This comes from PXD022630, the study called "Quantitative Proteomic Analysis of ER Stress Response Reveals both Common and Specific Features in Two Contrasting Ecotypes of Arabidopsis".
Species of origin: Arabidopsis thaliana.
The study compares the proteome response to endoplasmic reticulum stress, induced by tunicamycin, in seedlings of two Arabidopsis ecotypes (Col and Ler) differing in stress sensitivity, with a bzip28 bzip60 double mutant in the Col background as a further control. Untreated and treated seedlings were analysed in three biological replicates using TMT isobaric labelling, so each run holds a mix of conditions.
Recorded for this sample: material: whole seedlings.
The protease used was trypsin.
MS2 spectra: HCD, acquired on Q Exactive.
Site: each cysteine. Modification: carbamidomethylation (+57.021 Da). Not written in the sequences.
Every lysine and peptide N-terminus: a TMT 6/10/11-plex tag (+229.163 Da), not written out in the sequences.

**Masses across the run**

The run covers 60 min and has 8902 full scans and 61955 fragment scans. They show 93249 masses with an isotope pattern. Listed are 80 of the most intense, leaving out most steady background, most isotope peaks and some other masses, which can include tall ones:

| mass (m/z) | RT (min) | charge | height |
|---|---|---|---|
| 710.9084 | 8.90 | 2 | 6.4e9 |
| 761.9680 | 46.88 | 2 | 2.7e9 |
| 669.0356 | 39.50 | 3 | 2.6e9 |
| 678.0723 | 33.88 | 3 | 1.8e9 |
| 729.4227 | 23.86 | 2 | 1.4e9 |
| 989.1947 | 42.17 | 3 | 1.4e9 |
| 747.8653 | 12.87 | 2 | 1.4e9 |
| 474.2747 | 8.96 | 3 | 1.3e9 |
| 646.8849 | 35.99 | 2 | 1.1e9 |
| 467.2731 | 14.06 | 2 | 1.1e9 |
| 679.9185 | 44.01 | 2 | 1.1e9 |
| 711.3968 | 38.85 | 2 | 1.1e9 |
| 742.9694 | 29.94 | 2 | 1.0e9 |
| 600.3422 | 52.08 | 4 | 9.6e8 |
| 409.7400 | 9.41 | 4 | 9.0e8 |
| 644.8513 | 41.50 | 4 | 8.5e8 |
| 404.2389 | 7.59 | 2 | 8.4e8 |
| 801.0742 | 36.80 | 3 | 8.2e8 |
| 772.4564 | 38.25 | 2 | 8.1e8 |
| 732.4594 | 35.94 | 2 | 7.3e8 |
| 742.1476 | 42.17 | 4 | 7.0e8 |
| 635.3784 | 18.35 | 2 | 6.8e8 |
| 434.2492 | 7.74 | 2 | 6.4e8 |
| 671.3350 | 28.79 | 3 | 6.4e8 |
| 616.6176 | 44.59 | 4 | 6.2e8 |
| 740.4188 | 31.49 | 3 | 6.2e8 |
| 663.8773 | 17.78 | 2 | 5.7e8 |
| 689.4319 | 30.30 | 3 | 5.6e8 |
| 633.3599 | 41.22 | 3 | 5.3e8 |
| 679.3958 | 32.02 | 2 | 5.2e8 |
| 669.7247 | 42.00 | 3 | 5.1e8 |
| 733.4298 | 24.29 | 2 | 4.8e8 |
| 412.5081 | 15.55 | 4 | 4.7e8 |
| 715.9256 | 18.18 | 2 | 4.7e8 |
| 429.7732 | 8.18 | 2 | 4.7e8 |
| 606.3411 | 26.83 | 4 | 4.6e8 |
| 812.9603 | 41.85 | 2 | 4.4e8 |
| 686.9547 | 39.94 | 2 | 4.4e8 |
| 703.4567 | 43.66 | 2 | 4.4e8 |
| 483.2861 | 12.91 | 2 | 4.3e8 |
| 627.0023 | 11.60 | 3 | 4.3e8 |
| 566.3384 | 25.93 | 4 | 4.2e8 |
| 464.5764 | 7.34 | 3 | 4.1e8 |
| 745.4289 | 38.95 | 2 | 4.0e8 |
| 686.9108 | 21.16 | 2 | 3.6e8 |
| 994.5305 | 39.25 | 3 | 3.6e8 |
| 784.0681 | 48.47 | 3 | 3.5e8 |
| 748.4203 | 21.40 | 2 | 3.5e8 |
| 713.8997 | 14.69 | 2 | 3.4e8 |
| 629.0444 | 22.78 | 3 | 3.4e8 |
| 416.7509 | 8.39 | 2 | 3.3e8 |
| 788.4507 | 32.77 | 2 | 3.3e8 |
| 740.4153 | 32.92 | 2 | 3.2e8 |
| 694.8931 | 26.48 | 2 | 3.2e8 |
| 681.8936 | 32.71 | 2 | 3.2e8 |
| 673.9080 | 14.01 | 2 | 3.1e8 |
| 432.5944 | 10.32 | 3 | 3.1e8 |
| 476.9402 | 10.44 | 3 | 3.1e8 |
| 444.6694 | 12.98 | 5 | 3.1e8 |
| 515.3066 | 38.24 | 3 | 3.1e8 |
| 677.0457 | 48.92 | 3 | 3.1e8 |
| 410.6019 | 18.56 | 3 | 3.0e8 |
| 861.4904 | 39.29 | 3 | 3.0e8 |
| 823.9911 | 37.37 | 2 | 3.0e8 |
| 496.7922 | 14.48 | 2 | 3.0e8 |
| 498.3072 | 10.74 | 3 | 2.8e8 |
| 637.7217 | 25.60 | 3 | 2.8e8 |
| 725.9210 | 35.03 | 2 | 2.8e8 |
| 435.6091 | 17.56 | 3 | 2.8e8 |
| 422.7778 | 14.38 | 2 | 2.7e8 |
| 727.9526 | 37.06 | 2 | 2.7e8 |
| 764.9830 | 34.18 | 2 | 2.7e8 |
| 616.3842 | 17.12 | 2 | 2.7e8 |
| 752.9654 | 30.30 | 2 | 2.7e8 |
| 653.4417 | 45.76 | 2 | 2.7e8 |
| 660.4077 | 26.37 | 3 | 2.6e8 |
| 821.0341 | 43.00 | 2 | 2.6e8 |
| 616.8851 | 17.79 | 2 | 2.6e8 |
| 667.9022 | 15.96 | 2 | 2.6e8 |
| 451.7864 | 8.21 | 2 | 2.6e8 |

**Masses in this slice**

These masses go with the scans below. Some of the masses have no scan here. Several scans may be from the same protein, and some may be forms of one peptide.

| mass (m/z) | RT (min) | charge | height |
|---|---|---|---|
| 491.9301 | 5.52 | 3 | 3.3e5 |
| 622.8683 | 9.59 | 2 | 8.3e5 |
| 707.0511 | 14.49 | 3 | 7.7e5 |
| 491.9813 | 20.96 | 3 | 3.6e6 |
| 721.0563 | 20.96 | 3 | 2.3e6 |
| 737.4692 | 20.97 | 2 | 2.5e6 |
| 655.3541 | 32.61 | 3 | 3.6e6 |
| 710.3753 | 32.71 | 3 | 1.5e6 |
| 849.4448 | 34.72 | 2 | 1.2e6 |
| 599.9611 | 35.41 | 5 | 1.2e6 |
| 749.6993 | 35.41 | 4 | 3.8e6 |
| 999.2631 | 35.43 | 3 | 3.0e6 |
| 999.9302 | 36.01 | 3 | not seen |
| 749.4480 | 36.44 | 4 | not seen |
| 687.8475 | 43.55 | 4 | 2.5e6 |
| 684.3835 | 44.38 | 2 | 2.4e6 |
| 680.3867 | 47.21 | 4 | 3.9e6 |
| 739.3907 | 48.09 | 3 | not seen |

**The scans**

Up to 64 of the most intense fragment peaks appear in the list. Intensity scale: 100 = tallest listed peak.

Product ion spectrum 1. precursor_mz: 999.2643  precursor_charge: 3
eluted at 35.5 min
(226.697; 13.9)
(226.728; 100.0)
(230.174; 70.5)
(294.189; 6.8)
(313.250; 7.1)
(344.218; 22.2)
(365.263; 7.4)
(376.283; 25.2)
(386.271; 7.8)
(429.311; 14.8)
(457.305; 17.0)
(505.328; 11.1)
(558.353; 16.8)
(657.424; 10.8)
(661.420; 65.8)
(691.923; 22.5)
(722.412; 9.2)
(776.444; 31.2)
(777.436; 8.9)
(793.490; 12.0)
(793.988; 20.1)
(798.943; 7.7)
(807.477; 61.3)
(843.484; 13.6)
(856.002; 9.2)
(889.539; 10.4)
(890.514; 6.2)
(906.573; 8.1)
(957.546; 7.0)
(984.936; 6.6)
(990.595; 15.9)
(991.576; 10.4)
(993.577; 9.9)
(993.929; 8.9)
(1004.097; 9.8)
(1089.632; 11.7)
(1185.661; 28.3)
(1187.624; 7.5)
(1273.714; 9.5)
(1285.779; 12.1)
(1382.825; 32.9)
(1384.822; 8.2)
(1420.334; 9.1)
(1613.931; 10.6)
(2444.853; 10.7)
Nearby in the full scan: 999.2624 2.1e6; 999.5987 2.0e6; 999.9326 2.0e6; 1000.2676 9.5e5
Peaks accounted for: 230.174 cleaved tag, 661.420 y4, 807.477 b11²⁺, 1382.825 y11, 776.444 y5, 1185.661 b9, 376.283 y1, 691.923 y11²⁺, 344.218 b1, 457.305 b2, 558.353 b3, 990.595 y7, 429.311 a2, 843.484 b6, 1285.779 y10, 1089.632 y8, 505.328 y2, 657.424 b4, 1613.931 b11, 889.539 y6, 993.577 prec-NH3³⁺, 856.002 b12²⁺, 777.436 y5 iso1, 798.943 b11-NH3²⁺, 294.189 y3-NH3²⁺
Proposed sequence: NLTVGELNDAKPPVVTLN(+0.98)GVEK
Confidence: almost certain
From: Chloride channel protein CLC-a (CLC-A, P92941)

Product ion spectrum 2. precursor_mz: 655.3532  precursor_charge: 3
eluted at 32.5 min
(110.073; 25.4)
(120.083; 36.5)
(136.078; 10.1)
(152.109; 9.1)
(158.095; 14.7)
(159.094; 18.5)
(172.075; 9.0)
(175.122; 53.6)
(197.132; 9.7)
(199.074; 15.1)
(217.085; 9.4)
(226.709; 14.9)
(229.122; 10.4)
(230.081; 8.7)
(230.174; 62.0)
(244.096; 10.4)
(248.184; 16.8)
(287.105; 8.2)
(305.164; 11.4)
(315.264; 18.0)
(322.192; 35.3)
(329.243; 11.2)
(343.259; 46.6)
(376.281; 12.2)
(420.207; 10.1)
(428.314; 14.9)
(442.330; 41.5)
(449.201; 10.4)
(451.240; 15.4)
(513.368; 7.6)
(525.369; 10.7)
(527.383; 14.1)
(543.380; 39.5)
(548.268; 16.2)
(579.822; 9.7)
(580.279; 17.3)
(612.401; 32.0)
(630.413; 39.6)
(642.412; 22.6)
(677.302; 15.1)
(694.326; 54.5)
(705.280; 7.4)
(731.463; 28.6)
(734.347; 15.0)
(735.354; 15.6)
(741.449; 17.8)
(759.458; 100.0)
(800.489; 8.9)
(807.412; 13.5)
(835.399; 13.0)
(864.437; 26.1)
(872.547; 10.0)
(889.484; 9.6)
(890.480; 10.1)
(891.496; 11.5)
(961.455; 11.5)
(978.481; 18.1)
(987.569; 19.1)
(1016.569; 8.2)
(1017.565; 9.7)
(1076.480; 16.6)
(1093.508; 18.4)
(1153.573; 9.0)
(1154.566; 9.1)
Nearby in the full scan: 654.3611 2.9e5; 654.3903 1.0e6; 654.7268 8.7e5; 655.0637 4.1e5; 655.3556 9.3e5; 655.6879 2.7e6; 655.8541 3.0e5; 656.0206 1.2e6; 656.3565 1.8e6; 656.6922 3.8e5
Peaks accounted for: 230.174 cleaved tag, 175.122 y1, 642.412 b4, 159.094 Imm-W, 548.268 y4, 734.347 y5, 428.314 b2, 158.095 y1-NH3, 527.383 b3, 835.399 y6, 329.243 b1, 449.201 y3, 1017.565 b8 iso1, 800.489 b6, 1016.569 b8
Proposed sequence: VVVDTGSELTWVNCR
Confidence: almost certain
From: Aspartic proteinase NANA, chloroplast (NANA, Q9LTW4)

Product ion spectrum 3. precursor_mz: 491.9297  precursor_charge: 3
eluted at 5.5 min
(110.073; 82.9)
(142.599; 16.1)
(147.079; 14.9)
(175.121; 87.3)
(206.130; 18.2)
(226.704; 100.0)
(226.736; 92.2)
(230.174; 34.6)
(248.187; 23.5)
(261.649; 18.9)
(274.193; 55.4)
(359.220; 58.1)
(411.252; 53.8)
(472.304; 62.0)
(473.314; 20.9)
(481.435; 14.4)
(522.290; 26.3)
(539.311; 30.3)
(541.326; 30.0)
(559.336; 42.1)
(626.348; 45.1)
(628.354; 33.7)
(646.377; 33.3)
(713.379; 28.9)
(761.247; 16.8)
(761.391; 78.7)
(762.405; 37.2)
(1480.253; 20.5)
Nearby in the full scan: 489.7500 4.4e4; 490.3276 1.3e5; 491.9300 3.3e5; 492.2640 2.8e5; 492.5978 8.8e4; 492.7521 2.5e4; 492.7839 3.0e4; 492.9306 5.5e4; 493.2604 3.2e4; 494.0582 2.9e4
Peaks accounted for: 175.121 y1, 110.073 Imm-H, 761.391 b5, 472.304 b2, 359.220 b1, 274.193 y2, 411.252 y3, 626.348 y5, 559.336 b3, 762.405 b5 iso1, 230.174 cleaved tag, 628.354 b4-H2O, 646.377 b4, 539.311 y4, 541.326 b3-H2O, 713.379 y6, 522.290 y4-NH3, 473.314 b2 iso1, 261.649 y4-NH3²⁺, 206.130 y3²⁺
Proposed sequence: ELSSDSSQHVR
Confidence: almost certain
From: Serine/threonine-protein phosphatase 2A 65 kDa regulatory subunit A beta isoform (PP2AA2, Q38950) (or a close relative)

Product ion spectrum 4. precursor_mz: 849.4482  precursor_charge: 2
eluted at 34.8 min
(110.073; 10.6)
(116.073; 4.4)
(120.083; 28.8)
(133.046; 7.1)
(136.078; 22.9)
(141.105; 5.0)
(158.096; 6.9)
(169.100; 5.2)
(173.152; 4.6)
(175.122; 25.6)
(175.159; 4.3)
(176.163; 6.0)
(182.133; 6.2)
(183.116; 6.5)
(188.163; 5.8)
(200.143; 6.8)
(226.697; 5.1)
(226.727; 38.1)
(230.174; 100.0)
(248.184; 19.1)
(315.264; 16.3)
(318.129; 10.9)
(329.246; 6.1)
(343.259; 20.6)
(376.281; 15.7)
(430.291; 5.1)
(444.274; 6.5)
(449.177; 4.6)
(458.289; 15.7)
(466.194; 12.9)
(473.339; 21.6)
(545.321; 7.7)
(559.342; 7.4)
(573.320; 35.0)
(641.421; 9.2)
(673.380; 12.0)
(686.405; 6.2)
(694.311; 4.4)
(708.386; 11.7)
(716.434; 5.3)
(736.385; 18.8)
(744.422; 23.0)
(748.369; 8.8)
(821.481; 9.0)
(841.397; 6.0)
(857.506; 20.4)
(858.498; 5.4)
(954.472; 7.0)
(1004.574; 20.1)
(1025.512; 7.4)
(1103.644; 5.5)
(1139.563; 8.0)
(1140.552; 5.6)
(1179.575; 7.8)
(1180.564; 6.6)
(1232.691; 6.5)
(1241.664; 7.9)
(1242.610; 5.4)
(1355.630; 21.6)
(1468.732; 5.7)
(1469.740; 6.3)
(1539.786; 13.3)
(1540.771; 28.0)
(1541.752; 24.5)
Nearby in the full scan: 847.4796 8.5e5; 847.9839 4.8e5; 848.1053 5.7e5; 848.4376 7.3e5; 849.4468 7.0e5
Peaks accounted for: 230.174 cleaved tag, 120.083 Imm-F, 175.122 y1, 744.422 b5, 1355.630 y11, 343.259 b1, 857.506 b6, 1004.574 b7, 315.264 a1, 466.194 y3, 673.380 b4, 318.129 y2-NH3, 1139.563 y9, 1025.512 y8, 559.342 b3, 133.046 Imm-C(cam), 954.472 y7, 158.096 y1-NH3, 1232.691 b9, 841.397 y6, 1140.552 y9 iso1, 1103.644 b8, 858.498 b6 iso1, 716.434 a5, 430.291 b2, 449.177 y3-NH3, 694.311 y5
Proposed sequence: LSENALFVEMCR
Confidence: almost certain
From: Biotin carboxylase, chloroplastic (CAC2, O04983)

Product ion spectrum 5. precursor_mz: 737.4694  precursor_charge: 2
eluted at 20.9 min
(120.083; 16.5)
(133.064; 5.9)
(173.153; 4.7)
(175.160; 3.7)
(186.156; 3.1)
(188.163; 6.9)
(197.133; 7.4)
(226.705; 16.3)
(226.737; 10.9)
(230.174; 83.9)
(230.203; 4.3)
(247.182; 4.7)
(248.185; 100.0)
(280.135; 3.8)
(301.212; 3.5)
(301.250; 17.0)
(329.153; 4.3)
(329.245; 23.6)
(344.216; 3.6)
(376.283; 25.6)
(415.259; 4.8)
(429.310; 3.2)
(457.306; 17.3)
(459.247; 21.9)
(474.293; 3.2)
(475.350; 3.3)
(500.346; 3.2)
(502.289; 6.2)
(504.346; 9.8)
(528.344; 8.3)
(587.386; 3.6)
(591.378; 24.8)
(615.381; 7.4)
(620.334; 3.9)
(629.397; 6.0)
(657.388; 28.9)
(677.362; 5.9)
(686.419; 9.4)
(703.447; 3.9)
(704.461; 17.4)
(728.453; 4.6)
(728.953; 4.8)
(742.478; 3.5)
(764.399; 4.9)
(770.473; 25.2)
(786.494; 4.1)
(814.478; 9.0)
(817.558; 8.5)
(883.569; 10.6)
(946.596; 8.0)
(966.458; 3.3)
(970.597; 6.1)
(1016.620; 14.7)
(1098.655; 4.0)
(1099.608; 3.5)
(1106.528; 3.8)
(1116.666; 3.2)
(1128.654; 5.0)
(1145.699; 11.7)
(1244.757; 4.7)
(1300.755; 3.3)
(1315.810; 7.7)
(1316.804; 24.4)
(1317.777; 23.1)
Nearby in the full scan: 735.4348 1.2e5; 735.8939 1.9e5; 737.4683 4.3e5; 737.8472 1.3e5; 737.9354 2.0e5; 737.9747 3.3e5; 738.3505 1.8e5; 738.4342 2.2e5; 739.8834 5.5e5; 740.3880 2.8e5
Peaks accounted for: 230.174 cleaved tag, 657.388 b4, 376.283 y1, 770.473 b5, 591.378 y3, 329.245 b1, 704.461 y4, 457.306 b2, 301.250 a1, 1145.699 y8, 883.569 b6, 504.346 y2, 817.558 y5, 528.344 b3, 946.596 y6, 970.597 b7, 629.397 a4, 728.953 prec-NH3²⁺, 329.153 QAE internal, 1098.655 b8, 742.478 a5, 429.310 a2, 500.346 a3
Proposed sequence: VQAEIISQK
Confidence: almost certain
From: Preprotein translocase subunit SCY1, chloroplastic (SCY1, Q38885)

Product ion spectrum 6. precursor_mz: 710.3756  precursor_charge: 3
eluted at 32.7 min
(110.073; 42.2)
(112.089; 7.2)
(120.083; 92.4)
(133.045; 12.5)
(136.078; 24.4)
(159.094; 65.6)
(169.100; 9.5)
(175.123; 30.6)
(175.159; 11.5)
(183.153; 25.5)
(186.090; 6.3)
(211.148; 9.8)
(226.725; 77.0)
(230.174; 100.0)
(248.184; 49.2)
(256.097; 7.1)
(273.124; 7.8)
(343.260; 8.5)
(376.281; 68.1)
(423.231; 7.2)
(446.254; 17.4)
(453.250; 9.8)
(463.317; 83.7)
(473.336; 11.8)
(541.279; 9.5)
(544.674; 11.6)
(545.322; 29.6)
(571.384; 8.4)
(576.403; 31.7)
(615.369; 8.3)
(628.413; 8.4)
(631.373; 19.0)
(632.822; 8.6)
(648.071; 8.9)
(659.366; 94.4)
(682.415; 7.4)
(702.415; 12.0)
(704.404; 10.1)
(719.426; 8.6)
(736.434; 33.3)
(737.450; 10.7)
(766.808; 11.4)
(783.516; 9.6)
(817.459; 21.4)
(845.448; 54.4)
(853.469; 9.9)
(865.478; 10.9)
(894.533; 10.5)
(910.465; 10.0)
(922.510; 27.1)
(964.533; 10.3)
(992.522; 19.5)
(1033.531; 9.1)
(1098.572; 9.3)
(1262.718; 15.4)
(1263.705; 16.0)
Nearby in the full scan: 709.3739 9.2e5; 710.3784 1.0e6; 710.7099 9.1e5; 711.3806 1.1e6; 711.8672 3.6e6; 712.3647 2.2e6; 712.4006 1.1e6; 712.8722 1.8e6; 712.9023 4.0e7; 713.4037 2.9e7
Peaks accounted for: 230.174 cleaved tag, 659.366 b4, 120.083 Imm-F, 463.317 y2, 376.281 y1, 159.094 Imm-W, 845.448 b5, 736.434 y4, 576.403 y3, 545.322 b3, 817.459 a5, 992.522 b6, 631.373 a4, 446.254 b2, 133.045 Imm-C(cam), 865.478 y5, 964.533 a6, 1033.531 y7-NH3, 273.124 SQG internal, 186.090 QG internal
Proposed sequence: DTVNWFSQGECLSK
Confidence: almost certain
From: Protein kinase and PP2C-like domain-containing protein (At2g40860/At2g40870, Q940A2)

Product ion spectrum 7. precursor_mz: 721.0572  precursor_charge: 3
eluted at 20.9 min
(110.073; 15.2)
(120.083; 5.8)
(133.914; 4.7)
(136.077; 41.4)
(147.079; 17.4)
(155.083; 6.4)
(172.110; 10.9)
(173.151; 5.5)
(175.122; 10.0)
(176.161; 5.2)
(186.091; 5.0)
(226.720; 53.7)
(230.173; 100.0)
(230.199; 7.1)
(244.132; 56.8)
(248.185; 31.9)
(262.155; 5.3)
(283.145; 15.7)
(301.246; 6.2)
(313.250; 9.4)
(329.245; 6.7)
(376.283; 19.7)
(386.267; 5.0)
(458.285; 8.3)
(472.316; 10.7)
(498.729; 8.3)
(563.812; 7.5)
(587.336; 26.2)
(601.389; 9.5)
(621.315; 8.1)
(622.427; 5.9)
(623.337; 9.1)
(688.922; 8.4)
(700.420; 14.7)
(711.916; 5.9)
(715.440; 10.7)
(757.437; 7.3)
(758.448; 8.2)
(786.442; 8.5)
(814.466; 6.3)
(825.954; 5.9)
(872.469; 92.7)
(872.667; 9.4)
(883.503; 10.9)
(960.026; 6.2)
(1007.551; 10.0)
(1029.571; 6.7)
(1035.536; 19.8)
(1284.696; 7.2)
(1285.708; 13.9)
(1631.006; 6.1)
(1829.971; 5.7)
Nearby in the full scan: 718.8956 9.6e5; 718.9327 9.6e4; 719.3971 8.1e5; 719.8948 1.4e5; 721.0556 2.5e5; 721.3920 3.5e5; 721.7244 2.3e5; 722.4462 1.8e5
Peaks accounted for: 230.173 cleaved tag, 872.469 b6, 244.132 y2, 136.077 Imm-Y, 587.336 b3, 1035.536 b7, 147.079 y1, 283.145 PGQ internal, 700.420 b4, 883.503 PGQENK internal, 715.440 y4, 472.316 NK internal, 1007.551 a7, 601.389 y3, 458.285 b2, 563.812 y8²⁺, 757.437 b5, 1029.571 y7, 329.245 b1, 155.083 PG internal, 301.246 a1, 186.091 GQ internal
Proposed sequence: VEELGDYPGQENKPQ
Confidence: almost certain
From: Cytokinin riboside 5'-monophosphate phosphoribohydrolase LOG8 (LOG8, Q84MC2)

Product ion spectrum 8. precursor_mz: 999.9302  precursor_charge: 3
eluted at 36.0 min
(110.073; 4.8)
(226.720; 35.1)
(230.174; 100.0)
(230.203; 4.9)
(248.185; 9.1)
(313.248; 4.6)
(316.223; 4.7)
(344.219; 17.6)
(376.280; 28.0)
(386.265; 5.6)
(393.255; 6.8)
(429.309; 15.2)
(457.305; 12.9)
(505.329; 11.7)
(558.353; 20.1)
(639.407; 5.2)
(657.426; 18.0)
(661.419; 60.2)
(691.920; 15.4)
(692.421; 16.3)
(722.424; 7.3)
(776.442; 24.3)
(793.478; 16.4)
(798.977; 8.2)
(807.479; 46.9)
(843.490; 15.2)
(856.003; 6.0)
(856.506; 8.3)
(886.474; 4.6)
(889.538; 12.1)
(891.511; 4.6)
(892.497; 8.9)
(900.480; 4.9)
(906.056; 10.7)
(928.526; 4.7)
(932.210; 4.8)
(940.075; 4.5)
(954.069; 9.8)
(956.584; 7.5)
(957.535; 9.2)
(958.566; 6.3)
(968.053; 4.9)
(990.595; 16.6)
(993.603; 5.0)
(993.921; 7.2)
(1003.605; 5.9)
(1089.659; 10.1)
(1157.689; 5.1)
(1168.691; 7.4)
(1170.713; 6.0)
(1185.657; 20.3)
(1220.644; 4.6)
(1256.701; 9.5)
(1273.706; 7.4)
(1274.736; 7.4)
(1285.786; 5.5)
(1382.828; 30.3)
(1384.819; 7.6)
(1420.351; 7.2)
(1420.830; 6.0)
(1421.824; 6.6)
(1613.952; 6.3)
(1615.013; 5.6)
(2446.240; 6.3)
Peaks accounted for: 230.174 cleaved tag, 661.419 y4, 807.479 b11²⁺, 1382.828 y11, 376.280 y1, 776.442 y5, 1185.657 b9, 558.353 b3, 657.426 b4, 344.219 b1, 990.595 y7, 692.421 y11²⁺ iso1, 691.920 y11²⁺, 843.490 b6, 429.309 a2, 457.305 b2, 889.538 y6, 505.329 y2, 906.056 y13²⁺, 1089.659 y8, 954.069 b14²⁺, 1256.701 b10, 856.506 b12²⁺ iso1, 798.977 b11-NH3²⁺, 956.584 b7, 393.255 PPVV internal, 1613.952 b11, 1170.713 y9-H2O, 856.003 b12²⁺, 1003.605 b15²⁺, 1285.786 y10, 639.407 b4-H2O, 993.603 prec-NH3³⁺, 316.223 a1
Proposed sequence: NLTVGELNDAKPPVVTLN(+0.98)GVEK selected as M+2
Confidence: highly likely
From: Chloride channel protein CLC-a (CLC-A, P92941)

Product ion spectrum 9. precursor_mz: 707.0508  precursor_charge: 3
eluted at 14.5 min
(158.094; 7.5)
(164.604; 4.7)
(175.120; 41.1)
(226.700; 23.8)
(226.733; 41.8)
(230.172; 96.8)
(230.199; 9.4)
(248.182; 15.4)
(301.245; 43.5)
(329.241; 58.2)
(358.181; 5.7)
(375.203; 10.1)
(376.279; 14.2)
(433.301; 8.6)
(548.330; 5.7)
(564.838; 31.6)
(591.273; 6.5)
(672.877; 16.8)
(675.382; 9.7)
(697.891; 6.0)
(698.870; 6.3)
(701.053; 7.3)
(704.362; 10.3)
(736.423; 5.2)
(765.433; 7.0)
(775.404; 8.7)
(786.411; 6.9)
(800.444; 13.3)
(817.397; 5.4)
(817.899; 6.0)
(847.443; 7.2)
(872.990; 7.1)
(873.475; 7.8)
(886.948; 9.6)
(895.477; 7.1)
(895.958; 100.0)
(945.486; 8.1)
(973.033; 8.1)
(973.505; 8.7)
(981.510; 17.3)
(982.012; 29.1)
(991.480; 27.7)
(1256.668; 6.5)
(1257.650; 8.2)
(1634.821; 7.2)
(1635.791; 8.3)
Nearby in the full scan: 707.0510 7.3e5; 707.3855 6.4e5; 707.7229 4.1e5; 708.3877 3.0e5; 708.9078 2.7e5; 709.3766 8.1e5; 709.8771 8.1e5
Peaks accounted for: 895.958 y14²⁺, 230.172 cleaved tag, 329.241 b1, 301.245 a1, 175.120 y1, 564.838 b6²⁺, 991.480 y9, 672.877 b8²⁺, 800.444 PTKED internal, 704.362 y6, 375.203 y3, 886.948 y14-H2O²⁺, 775.404 y7, 973.033 b14²⁺, 158.094 y1-NH3, 701.053 prec-H2O³⁺, 847.443 y13²⁺, 872.990 b12²⁺, 591.273 y5, 358.181 y3-NH3
Proposed sequence: VPTKEDSEALSEAER
Confidence: almost certain
From: RNA cytidine acetyltransferase 1 (At1g10490, Q9XIK4)

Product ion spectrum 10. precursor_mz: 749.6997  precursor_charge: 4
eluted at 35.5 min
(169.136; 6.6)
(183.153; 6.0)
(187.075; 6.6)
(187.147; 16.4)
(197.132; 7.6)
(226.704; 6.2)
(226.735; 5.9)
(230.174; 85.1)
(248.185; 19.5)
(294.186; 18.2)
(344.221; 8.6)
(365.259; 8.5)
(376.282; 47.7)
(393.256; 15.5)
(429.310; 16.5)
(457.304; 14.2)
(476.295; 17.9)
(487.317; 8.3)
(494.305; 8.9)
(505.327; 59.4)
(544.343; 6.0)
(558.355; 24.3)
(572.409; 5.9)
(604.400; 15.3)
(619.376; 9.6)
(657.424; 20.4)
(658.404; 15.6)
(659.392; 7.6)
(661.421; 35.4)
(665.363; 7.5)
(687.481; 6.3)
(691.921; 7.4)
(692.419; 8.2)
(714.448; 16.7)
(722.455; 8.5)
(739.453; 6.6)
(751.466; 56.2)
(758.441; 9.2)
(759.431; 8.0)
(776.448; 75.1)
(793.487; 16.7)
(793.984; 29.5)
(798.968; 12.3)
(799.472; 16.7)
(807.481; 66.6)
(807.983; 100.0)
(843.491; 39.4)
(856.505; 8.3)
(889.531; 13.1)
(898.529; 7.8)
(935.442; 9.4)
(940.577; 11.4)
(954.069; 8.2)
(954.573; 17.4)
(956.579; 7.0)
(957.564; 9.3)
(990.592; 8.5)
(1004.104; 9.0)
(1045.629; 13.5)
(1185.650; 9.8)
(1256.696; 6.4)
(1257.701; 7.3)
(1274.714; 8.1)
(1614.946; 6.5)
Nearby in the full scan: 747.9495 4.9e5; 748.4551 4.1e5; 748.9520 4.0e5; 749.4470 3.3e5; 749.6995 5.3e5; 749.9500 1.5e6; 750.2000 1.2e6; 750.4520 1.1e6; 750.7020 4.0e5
Same neutral mass as scan 1, at another charge and at about the same time. Recurring here: that scan's b11²⁺, y1, y2, y4, y5, y6, y7 and y11²⁺.
Peaks accounted for: 807.983 b11²⁺ iso1, 230.174 cleaved tag, 776.448 y5, 807.481 b11²⁺, 505.327 y2, 376.282 y1, 843.491 b6, 661.421 y4, 558.355 b3, 657.424 b4, 294.186 y3-NH3²⁺, 954.573 y14-H2O²⁺, 714.448 b5, 799.472 b11-NH3²⁺ iso1, 429.310 a2, 393.256 PPVV internal, 604.400 y3, 457.304 b2, 889.531 y6, 798.968 b11-NH3²⁺, 1185.650 b9, 758.441 y5-H2O, 494.305 PPVVT internal, 344.221 b1, 990.592 y7, 487.317 y2-H2O, 954.069 b14²⁺, 692.419 y11²⁺ iso1, 197.132 PV internal, 691.921 y11²⁺, 1257.701 b10 iso1, 956.579 b7, 169.136 PV-CO internal, 187.075 GE internal, 1256.696 b10, 544.343 DAK internal
Proposed sequence: NLTVGELNDAKPPVVTLN(+0.98)GVEK
Confidence: almost certain
From: Chloride channel protein CLC-a (CLC-A, P92941)

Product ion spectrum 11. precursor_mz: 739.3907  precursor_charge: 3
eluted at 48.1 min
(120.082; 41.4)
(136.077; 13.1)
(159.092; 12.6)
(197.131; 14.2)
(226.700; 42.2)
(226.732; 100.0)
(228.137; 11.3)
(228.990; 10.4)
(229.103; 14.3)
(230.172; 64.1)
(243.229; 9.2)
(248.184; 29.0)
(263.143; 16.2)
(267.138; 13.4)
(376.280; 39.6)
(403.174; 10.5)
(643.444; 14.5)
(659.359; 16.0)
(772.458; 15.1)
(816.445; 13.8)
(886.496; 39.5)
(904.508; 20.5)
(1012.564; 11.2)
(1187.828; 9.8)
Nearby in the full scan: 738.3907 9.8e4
Peaks accounted for: no ion series assigned
Proposed sequence: none found

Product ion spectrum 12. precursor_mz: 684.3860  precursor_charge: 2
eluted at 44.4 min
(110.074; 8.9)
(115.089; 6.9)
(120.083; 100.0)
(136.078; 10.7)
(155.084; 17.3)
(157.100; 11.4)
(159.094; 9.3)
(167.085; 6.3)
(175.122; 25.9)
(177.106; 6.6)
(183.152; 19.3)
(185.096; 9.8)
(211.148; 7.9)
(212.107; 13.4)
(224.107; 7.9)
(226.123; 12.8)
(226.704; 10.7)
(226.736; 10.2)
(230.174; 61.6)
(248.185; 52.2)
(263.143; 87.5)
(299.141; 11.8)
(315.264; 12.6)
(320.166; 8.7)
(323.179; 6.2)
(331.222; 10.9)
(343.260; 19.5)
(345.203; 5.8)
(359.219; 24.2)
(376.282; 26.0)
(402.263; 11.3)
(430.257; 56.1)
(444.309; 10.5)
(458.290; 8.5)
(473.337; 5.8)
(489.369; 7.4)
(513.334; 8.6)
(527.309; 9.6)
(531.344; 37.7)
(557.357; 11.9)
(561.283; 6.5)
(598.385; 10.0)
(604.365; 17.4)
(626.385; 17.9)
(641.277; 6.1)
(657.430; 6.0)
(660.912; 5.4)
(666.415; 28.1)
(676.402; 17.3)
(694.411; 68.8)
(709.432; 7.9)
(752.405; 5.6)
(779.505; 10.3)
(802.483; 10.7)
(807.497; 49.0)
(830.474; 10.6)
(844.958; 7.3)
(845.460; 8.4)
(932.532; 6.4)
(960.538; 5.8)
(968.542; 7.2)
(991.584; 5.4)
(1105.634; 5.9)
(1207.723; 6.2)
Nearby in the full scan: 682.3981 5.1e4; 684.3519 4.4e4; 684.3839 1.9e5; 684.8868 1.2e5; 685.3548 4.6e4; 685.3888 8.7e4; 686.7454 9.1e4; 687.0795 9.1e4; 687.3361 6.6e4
Peaks accounted for: 120.083 Imm-F, 263.143 y2, 694.411 b4, 230.174 cleaved tag, 807.497 b5, 531.344 b3, 666.415 a4, 343.260 b1, 183.152 LP-CO internal, 155.084 GP internal, 676.402 b4-H2O, 212.107 GGP internal, 315.264 a1, 299.141 PSGG internal, 157.100 PS-CO internal, 136.078 Imm-Y, 444.309 b2, 779.505 a5, 185.096 PS internal, 320.166 y3, 513.334 b3-H2O, 211.148 LP internal, 561.283 y6, 167.085 PS-H2O internal, 1105.634 b9, 991.584 b7
Proposed sequence: ITSYLPSGGPF
Confidence: almost certain
From: Biotin carboxylase, chloroplastic (CAC2, O04983)

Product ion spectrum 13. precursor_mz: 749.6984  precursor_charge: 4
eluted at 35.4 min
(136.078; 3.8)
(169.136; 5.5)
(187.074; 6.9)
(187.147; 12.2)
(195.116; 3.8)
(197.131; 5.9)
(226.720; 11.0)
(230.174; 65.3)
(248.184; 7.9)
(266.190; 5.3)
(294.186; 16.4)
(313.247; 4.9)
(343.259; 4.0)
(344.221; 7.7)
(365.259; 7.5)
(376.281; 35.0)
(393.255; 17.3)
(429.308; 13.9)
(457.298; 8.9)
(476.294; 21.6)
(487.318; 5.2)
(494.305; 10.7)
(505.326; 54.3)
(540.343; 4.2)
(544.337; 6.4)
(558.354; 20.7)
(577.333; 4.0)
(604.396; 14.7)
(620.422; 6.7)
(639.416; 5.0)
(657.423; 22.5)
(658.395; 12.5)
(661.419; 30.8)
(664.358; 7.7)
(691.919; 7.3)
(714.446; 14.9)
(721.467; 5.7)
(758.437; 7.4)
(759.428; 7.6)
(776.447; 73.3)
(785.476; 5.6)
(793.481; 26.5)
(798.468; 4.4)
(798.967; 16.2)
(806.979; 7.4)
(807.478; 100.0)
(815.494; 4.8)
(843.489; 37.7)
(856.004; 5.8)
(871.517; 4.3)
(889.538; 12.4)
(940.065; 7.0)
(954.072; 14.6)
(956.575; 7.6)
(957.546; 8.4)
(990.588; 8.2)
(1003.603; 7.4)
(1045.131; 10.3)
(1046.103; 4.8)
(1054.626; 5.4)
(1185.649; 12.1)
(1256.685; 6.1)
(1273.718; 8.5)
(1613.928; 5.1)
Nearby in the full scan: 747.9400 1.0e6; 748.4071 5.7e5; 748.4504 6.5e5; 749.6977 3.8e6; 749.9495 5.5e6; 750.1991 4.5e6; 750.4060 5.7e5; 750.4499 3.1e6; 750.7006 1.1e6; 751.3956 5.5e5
Same precursor as scan 10 and at about the same time. The peaks in common include that scan's y1, y2, y3, y4, y5, y6, y7 and y11²⁺.
Peaks accounted for: 807.478 b11²⁺, 776.447 y5, 230.174 cleaved tag, 505.326 y2, 843.489 b6, 376.281 y1, 661.419 y4, 657.423 b4, 558.354 b3, 393.255 PPVV internal, 294.186 y3-NH3²⁺, 798.967 b11-NH3²⁺, 714.446 b5, 604.396 y3, 954.072 b14²⁺, 429.308 a2, 889.538 y6, 1185.649 b9, 494.305 PPVVT internal, 1045.131 b16-H2O²⁺, 990.588 y7, 344.221 b1, 956.575 b7, 758.437 y5-H2O, 1003.603 b15²⁺, 691.919 y11²⁺, 187.074 GE internal, 544.337 DAK internal, 1256.685 b10, 197.131 PV internal, 856.004 b12²⁺, 169.136 PV-CO internal, 487.318 y2-H2O, 639.416 b4-H2O, 815.494 a6, 798.468 b11-H2O²⁺, 871.517 y6-H2O, 540.343 b3-H2O, 195.116 PP internal
Proposed sequence: NLTVGELNDAKPPVVTLN(+0.98)GVEK
Confidence: almost certain
From: Chloride channel protein CLC-a (CLC-A, P92941)

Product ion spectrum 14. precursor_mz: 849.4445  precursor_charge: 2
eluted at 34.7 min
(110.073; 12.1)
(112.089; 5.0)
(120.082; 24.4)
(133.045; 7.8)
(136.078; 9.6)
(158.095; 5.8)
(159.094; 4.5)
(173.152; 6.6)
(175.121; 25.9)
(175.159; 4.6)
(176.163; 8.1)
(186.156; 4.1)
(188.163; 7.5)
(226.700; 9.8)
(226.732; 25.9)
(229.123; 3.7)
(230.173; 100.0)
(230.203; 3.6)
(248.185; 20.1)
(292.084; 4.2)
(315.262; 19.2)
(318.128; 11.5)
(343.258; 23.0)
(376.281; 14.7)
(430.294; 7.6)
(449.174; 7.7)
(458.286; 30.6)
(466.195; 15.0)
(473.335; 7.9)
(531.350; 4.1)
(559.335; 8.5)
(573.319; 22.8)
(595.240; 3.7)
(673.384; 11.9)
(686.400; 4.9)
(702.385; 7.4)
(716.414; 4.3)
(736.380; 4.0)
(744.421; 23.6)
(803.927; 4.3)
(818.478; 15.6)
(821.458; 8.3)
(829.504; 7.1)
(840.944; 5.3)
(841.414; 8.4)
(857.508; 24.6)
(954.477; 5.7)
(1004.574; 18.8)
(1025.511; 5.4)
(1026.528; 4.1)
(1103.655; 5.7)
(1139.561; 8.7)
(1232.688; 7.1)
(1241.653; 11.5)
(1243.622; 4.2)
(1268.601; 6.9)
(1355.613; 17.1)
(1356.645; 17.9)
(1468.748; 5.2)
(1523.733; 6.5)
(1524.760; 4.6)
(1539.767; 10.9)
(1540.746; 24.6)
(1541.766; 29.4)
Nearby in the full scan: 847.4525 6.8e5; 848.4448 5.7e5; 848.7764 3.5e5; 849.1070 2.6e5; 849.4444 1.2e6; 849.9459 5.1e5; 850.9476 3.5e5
The same precursor as scan 4 and at about the same time. The peaks in common include scan 4's b8, b9, y1, y3, y7, y8, y9 and y11.
Peaks accounted for: 230.173 cleaved tag, 175.121 y1, 857.508 b6, 120.082 Imm-F, 744.421 b5, 343.258 b1, 315.262 a1, 1004.574 b7, 1355.613 y11, 466.195 y3, 673.384 b4, 318.128 y2-NH3, 1139.561 y9, 559.335 b3, 133.045 Imm-C(cam), 449.174 y3-NH3, 430.294 b2, 1232.688 b9, 829.504 a6, 1268.601 y10, 1523.733 b11, 158.095 y1-NH3, 1103.655 b8, 954.477 y7, 1025.511 y8, 840.944 prec-NH3²⁺, 112.089 Imm-R-NH3, 1524.760 b11 iso1, 531.350 a3, 1026.528 y8 iso1, 595.240 y4
Proposed sequence: LSENALFVEMCR
Confidence: almost certain
From: Biotin carboxylase, chloroplastic (CAC2, O04983)

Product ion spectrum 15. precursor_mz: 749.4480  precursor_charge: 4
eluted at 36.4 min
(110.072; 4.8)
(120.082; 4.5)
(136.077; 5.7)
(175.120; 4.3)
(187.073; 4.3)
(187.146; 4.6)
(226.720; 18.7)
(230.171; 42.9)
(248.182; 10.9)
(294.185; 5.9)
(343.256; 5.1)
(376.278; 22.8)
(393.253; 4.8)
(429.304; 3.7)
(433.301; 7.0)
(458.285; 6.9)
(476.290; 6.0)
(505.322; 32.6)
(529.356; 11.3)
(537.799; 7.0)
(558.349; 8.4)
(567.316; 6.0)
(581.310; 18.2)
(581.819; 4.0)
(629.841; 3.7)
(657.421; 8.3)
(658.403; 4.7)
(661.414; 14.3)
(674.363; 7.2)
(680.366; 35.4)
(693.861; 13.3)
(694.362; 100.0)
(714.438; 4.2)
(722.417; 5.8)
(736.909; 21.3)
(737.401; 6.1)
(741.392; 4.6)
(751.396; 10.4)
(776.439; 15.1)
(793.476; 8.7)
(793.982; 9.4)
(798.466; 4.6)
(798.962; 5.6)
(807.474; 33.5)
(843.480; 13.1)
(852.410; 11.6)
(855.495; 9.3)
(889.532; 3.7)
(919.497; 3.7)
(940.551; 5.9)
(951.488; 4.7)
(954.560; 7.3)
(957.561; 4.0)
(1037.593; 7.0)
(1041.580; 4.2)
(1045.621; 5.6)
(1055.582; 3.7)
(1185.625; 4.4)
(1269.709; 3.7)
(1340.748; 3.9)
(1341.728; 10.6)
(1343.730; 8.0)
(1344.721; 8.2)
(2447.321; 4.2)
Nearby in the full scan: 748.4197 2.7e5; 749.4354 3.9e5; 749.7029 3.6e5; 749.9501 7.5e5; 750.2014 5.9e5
Compared with scan 13, this peptide measures about 1.00 Da lighter. The peaks in common include that scan's b4, b5, b6, b9, b11²⁺, y1, y2 and y4.
Peaks accounted for: 230.171 cleaved tag, 807.474 b11²⁺, 505.322 y2, 376.278 y1, 661.414 y4, 843.480 b6, 558.349 b3, 657.421 b4, 954.560 y14-NH3²⁺, 294.185 y3-NH3²⁺, 798.962 b11-NH3²⁺, 393.253 PPVV internal, 798.466 b11-H2O²⁺, 1185.625 b9, 714.438 b5, 429.304 a2
Proposed sequence: NLTVGELNDAKPPVVTLNGVEK
Confidence: highly likely
From: Chloride channel protein CLC-a (CLC-A, P92941)

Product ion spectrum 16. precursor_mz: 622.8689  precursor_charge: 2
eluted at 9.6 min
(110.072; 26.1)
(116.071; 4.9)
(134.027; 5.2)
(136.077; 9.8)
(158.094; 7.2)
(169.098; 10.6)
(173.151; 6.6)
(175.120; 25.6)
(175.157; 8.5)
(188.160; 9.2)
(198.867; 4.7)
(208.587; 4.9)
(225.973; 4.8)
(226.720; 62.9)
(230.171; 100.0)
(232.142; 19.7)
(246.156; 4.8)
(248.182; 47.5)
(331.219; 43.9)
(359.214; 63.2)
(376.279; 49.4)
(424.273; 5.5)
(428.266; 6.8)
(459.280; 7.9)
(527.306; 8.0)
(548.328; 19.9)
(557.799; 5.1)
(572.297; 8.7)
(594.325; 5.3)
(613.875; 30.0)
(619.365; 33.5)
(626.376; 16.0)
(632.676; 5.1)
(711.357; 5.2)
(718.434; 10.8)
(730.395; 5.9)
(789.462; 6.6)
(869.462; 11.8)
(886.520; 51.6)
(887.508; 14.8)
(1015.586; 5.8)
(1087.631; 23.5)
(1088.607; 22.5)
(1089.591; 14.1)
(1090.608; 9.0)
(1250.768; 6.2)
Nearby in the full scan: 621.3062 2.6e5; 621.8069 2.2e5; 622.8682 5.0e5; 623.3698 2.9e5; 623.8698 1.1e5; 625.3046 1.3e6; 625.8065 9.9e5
Peaks accounted for: 230.171 cleaved tag, 359.214 b1, 886.520 y7, 376.279 y1, 331.219 a1, 619.365 y4, 548.328 y3, 626.376 b4, 887.508 y7 iso1, 869.462 b7, 718.434 y5, 169.098 PA internal, 527.306 b3
Proposed sequence: EPAVAGDK
Confidence: highly likely
From: Histone H2B (C24_LOCUS22911, A0A5S9Y6Y7)

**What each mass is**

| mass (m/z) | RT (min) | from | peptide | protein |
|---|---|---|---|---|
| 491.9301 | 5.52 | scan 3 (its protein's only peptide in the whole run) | ELSSDSSQHVR | PP2AA2 (or a close relative) (rests on one peptide) |
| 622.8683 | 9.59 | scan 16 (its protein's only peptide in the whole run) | EPAVAGDK | Histone H2B (A0A5S9Y6Y7) (rests on one peptide) |
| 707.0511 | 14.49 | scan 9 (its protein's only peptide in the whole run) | VPTKEDSEALSEAER | At1g10490 (rests on one peptide) |
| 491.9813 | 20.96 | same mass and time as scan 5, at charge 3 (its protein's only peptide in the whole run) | VQAEIISQK | SCY1 (rests on one peptide) |
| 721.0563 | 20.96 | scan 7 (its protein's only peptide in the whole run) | VEELGDYPGQENKPQ | LOG8 (rests on one peptide) |
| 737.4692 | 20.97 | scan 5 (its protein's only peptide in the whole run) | VQAEIISQK | SCY1 (rests on one peptide) |
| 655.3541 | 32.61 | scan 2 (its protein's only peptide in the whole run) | VVVDTGSELTWVNCR | NANA (rests on one peptide) |
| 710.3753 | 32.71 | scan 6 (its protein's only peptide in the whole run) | DTVNWFSQGECLSK | At2g40860/At2g40870 (rests on one peptide) |
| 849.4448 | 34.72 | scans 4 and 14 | LSENALFVEMCR | CAC2 |
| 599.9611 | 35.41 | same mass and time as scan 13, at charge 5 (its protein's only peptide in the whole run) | NLTVGELNDAKPPVVTLN(+0.98)GVEK | CLC-A (rests on one peptide) |
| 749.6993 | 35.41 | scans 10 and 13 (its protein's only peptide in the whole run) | NLTVGELNDAKPPVVTLN(+0.98)GVEK | CLC-A (rests on one peptide) |
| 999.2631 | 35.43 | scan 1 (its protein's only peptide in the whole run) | NLTVGELNDAKPPVVTLN(+0.98)GVEK | CLC-A (rests on one peptide) |
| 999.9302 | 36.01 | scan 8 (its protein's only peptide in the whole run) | NLTVGELNDAKPPVVTLN(+0.98)GVEK selected as M+2 | CLC-A (rests on one peptide) |
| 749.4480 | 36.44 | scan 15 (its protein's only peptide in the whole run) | NLTVGELNDAKPPVVTLNGVEK | CLC-A (rests on one peptide) |
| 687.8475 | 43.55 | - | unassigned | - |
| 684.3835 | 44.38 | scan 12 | ITSYLPSGGPF | CAC2 |
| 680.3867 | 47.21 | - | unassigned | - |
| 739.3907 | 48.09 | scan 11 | unassigned | - |

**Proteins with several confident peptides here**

- Scans 4, 12 and 14: 2 peptides of Biotin carboxylase, chloroplastic (CAC2, O04983). These scans cover residues 157-168 and 427-437 of its 537 residues.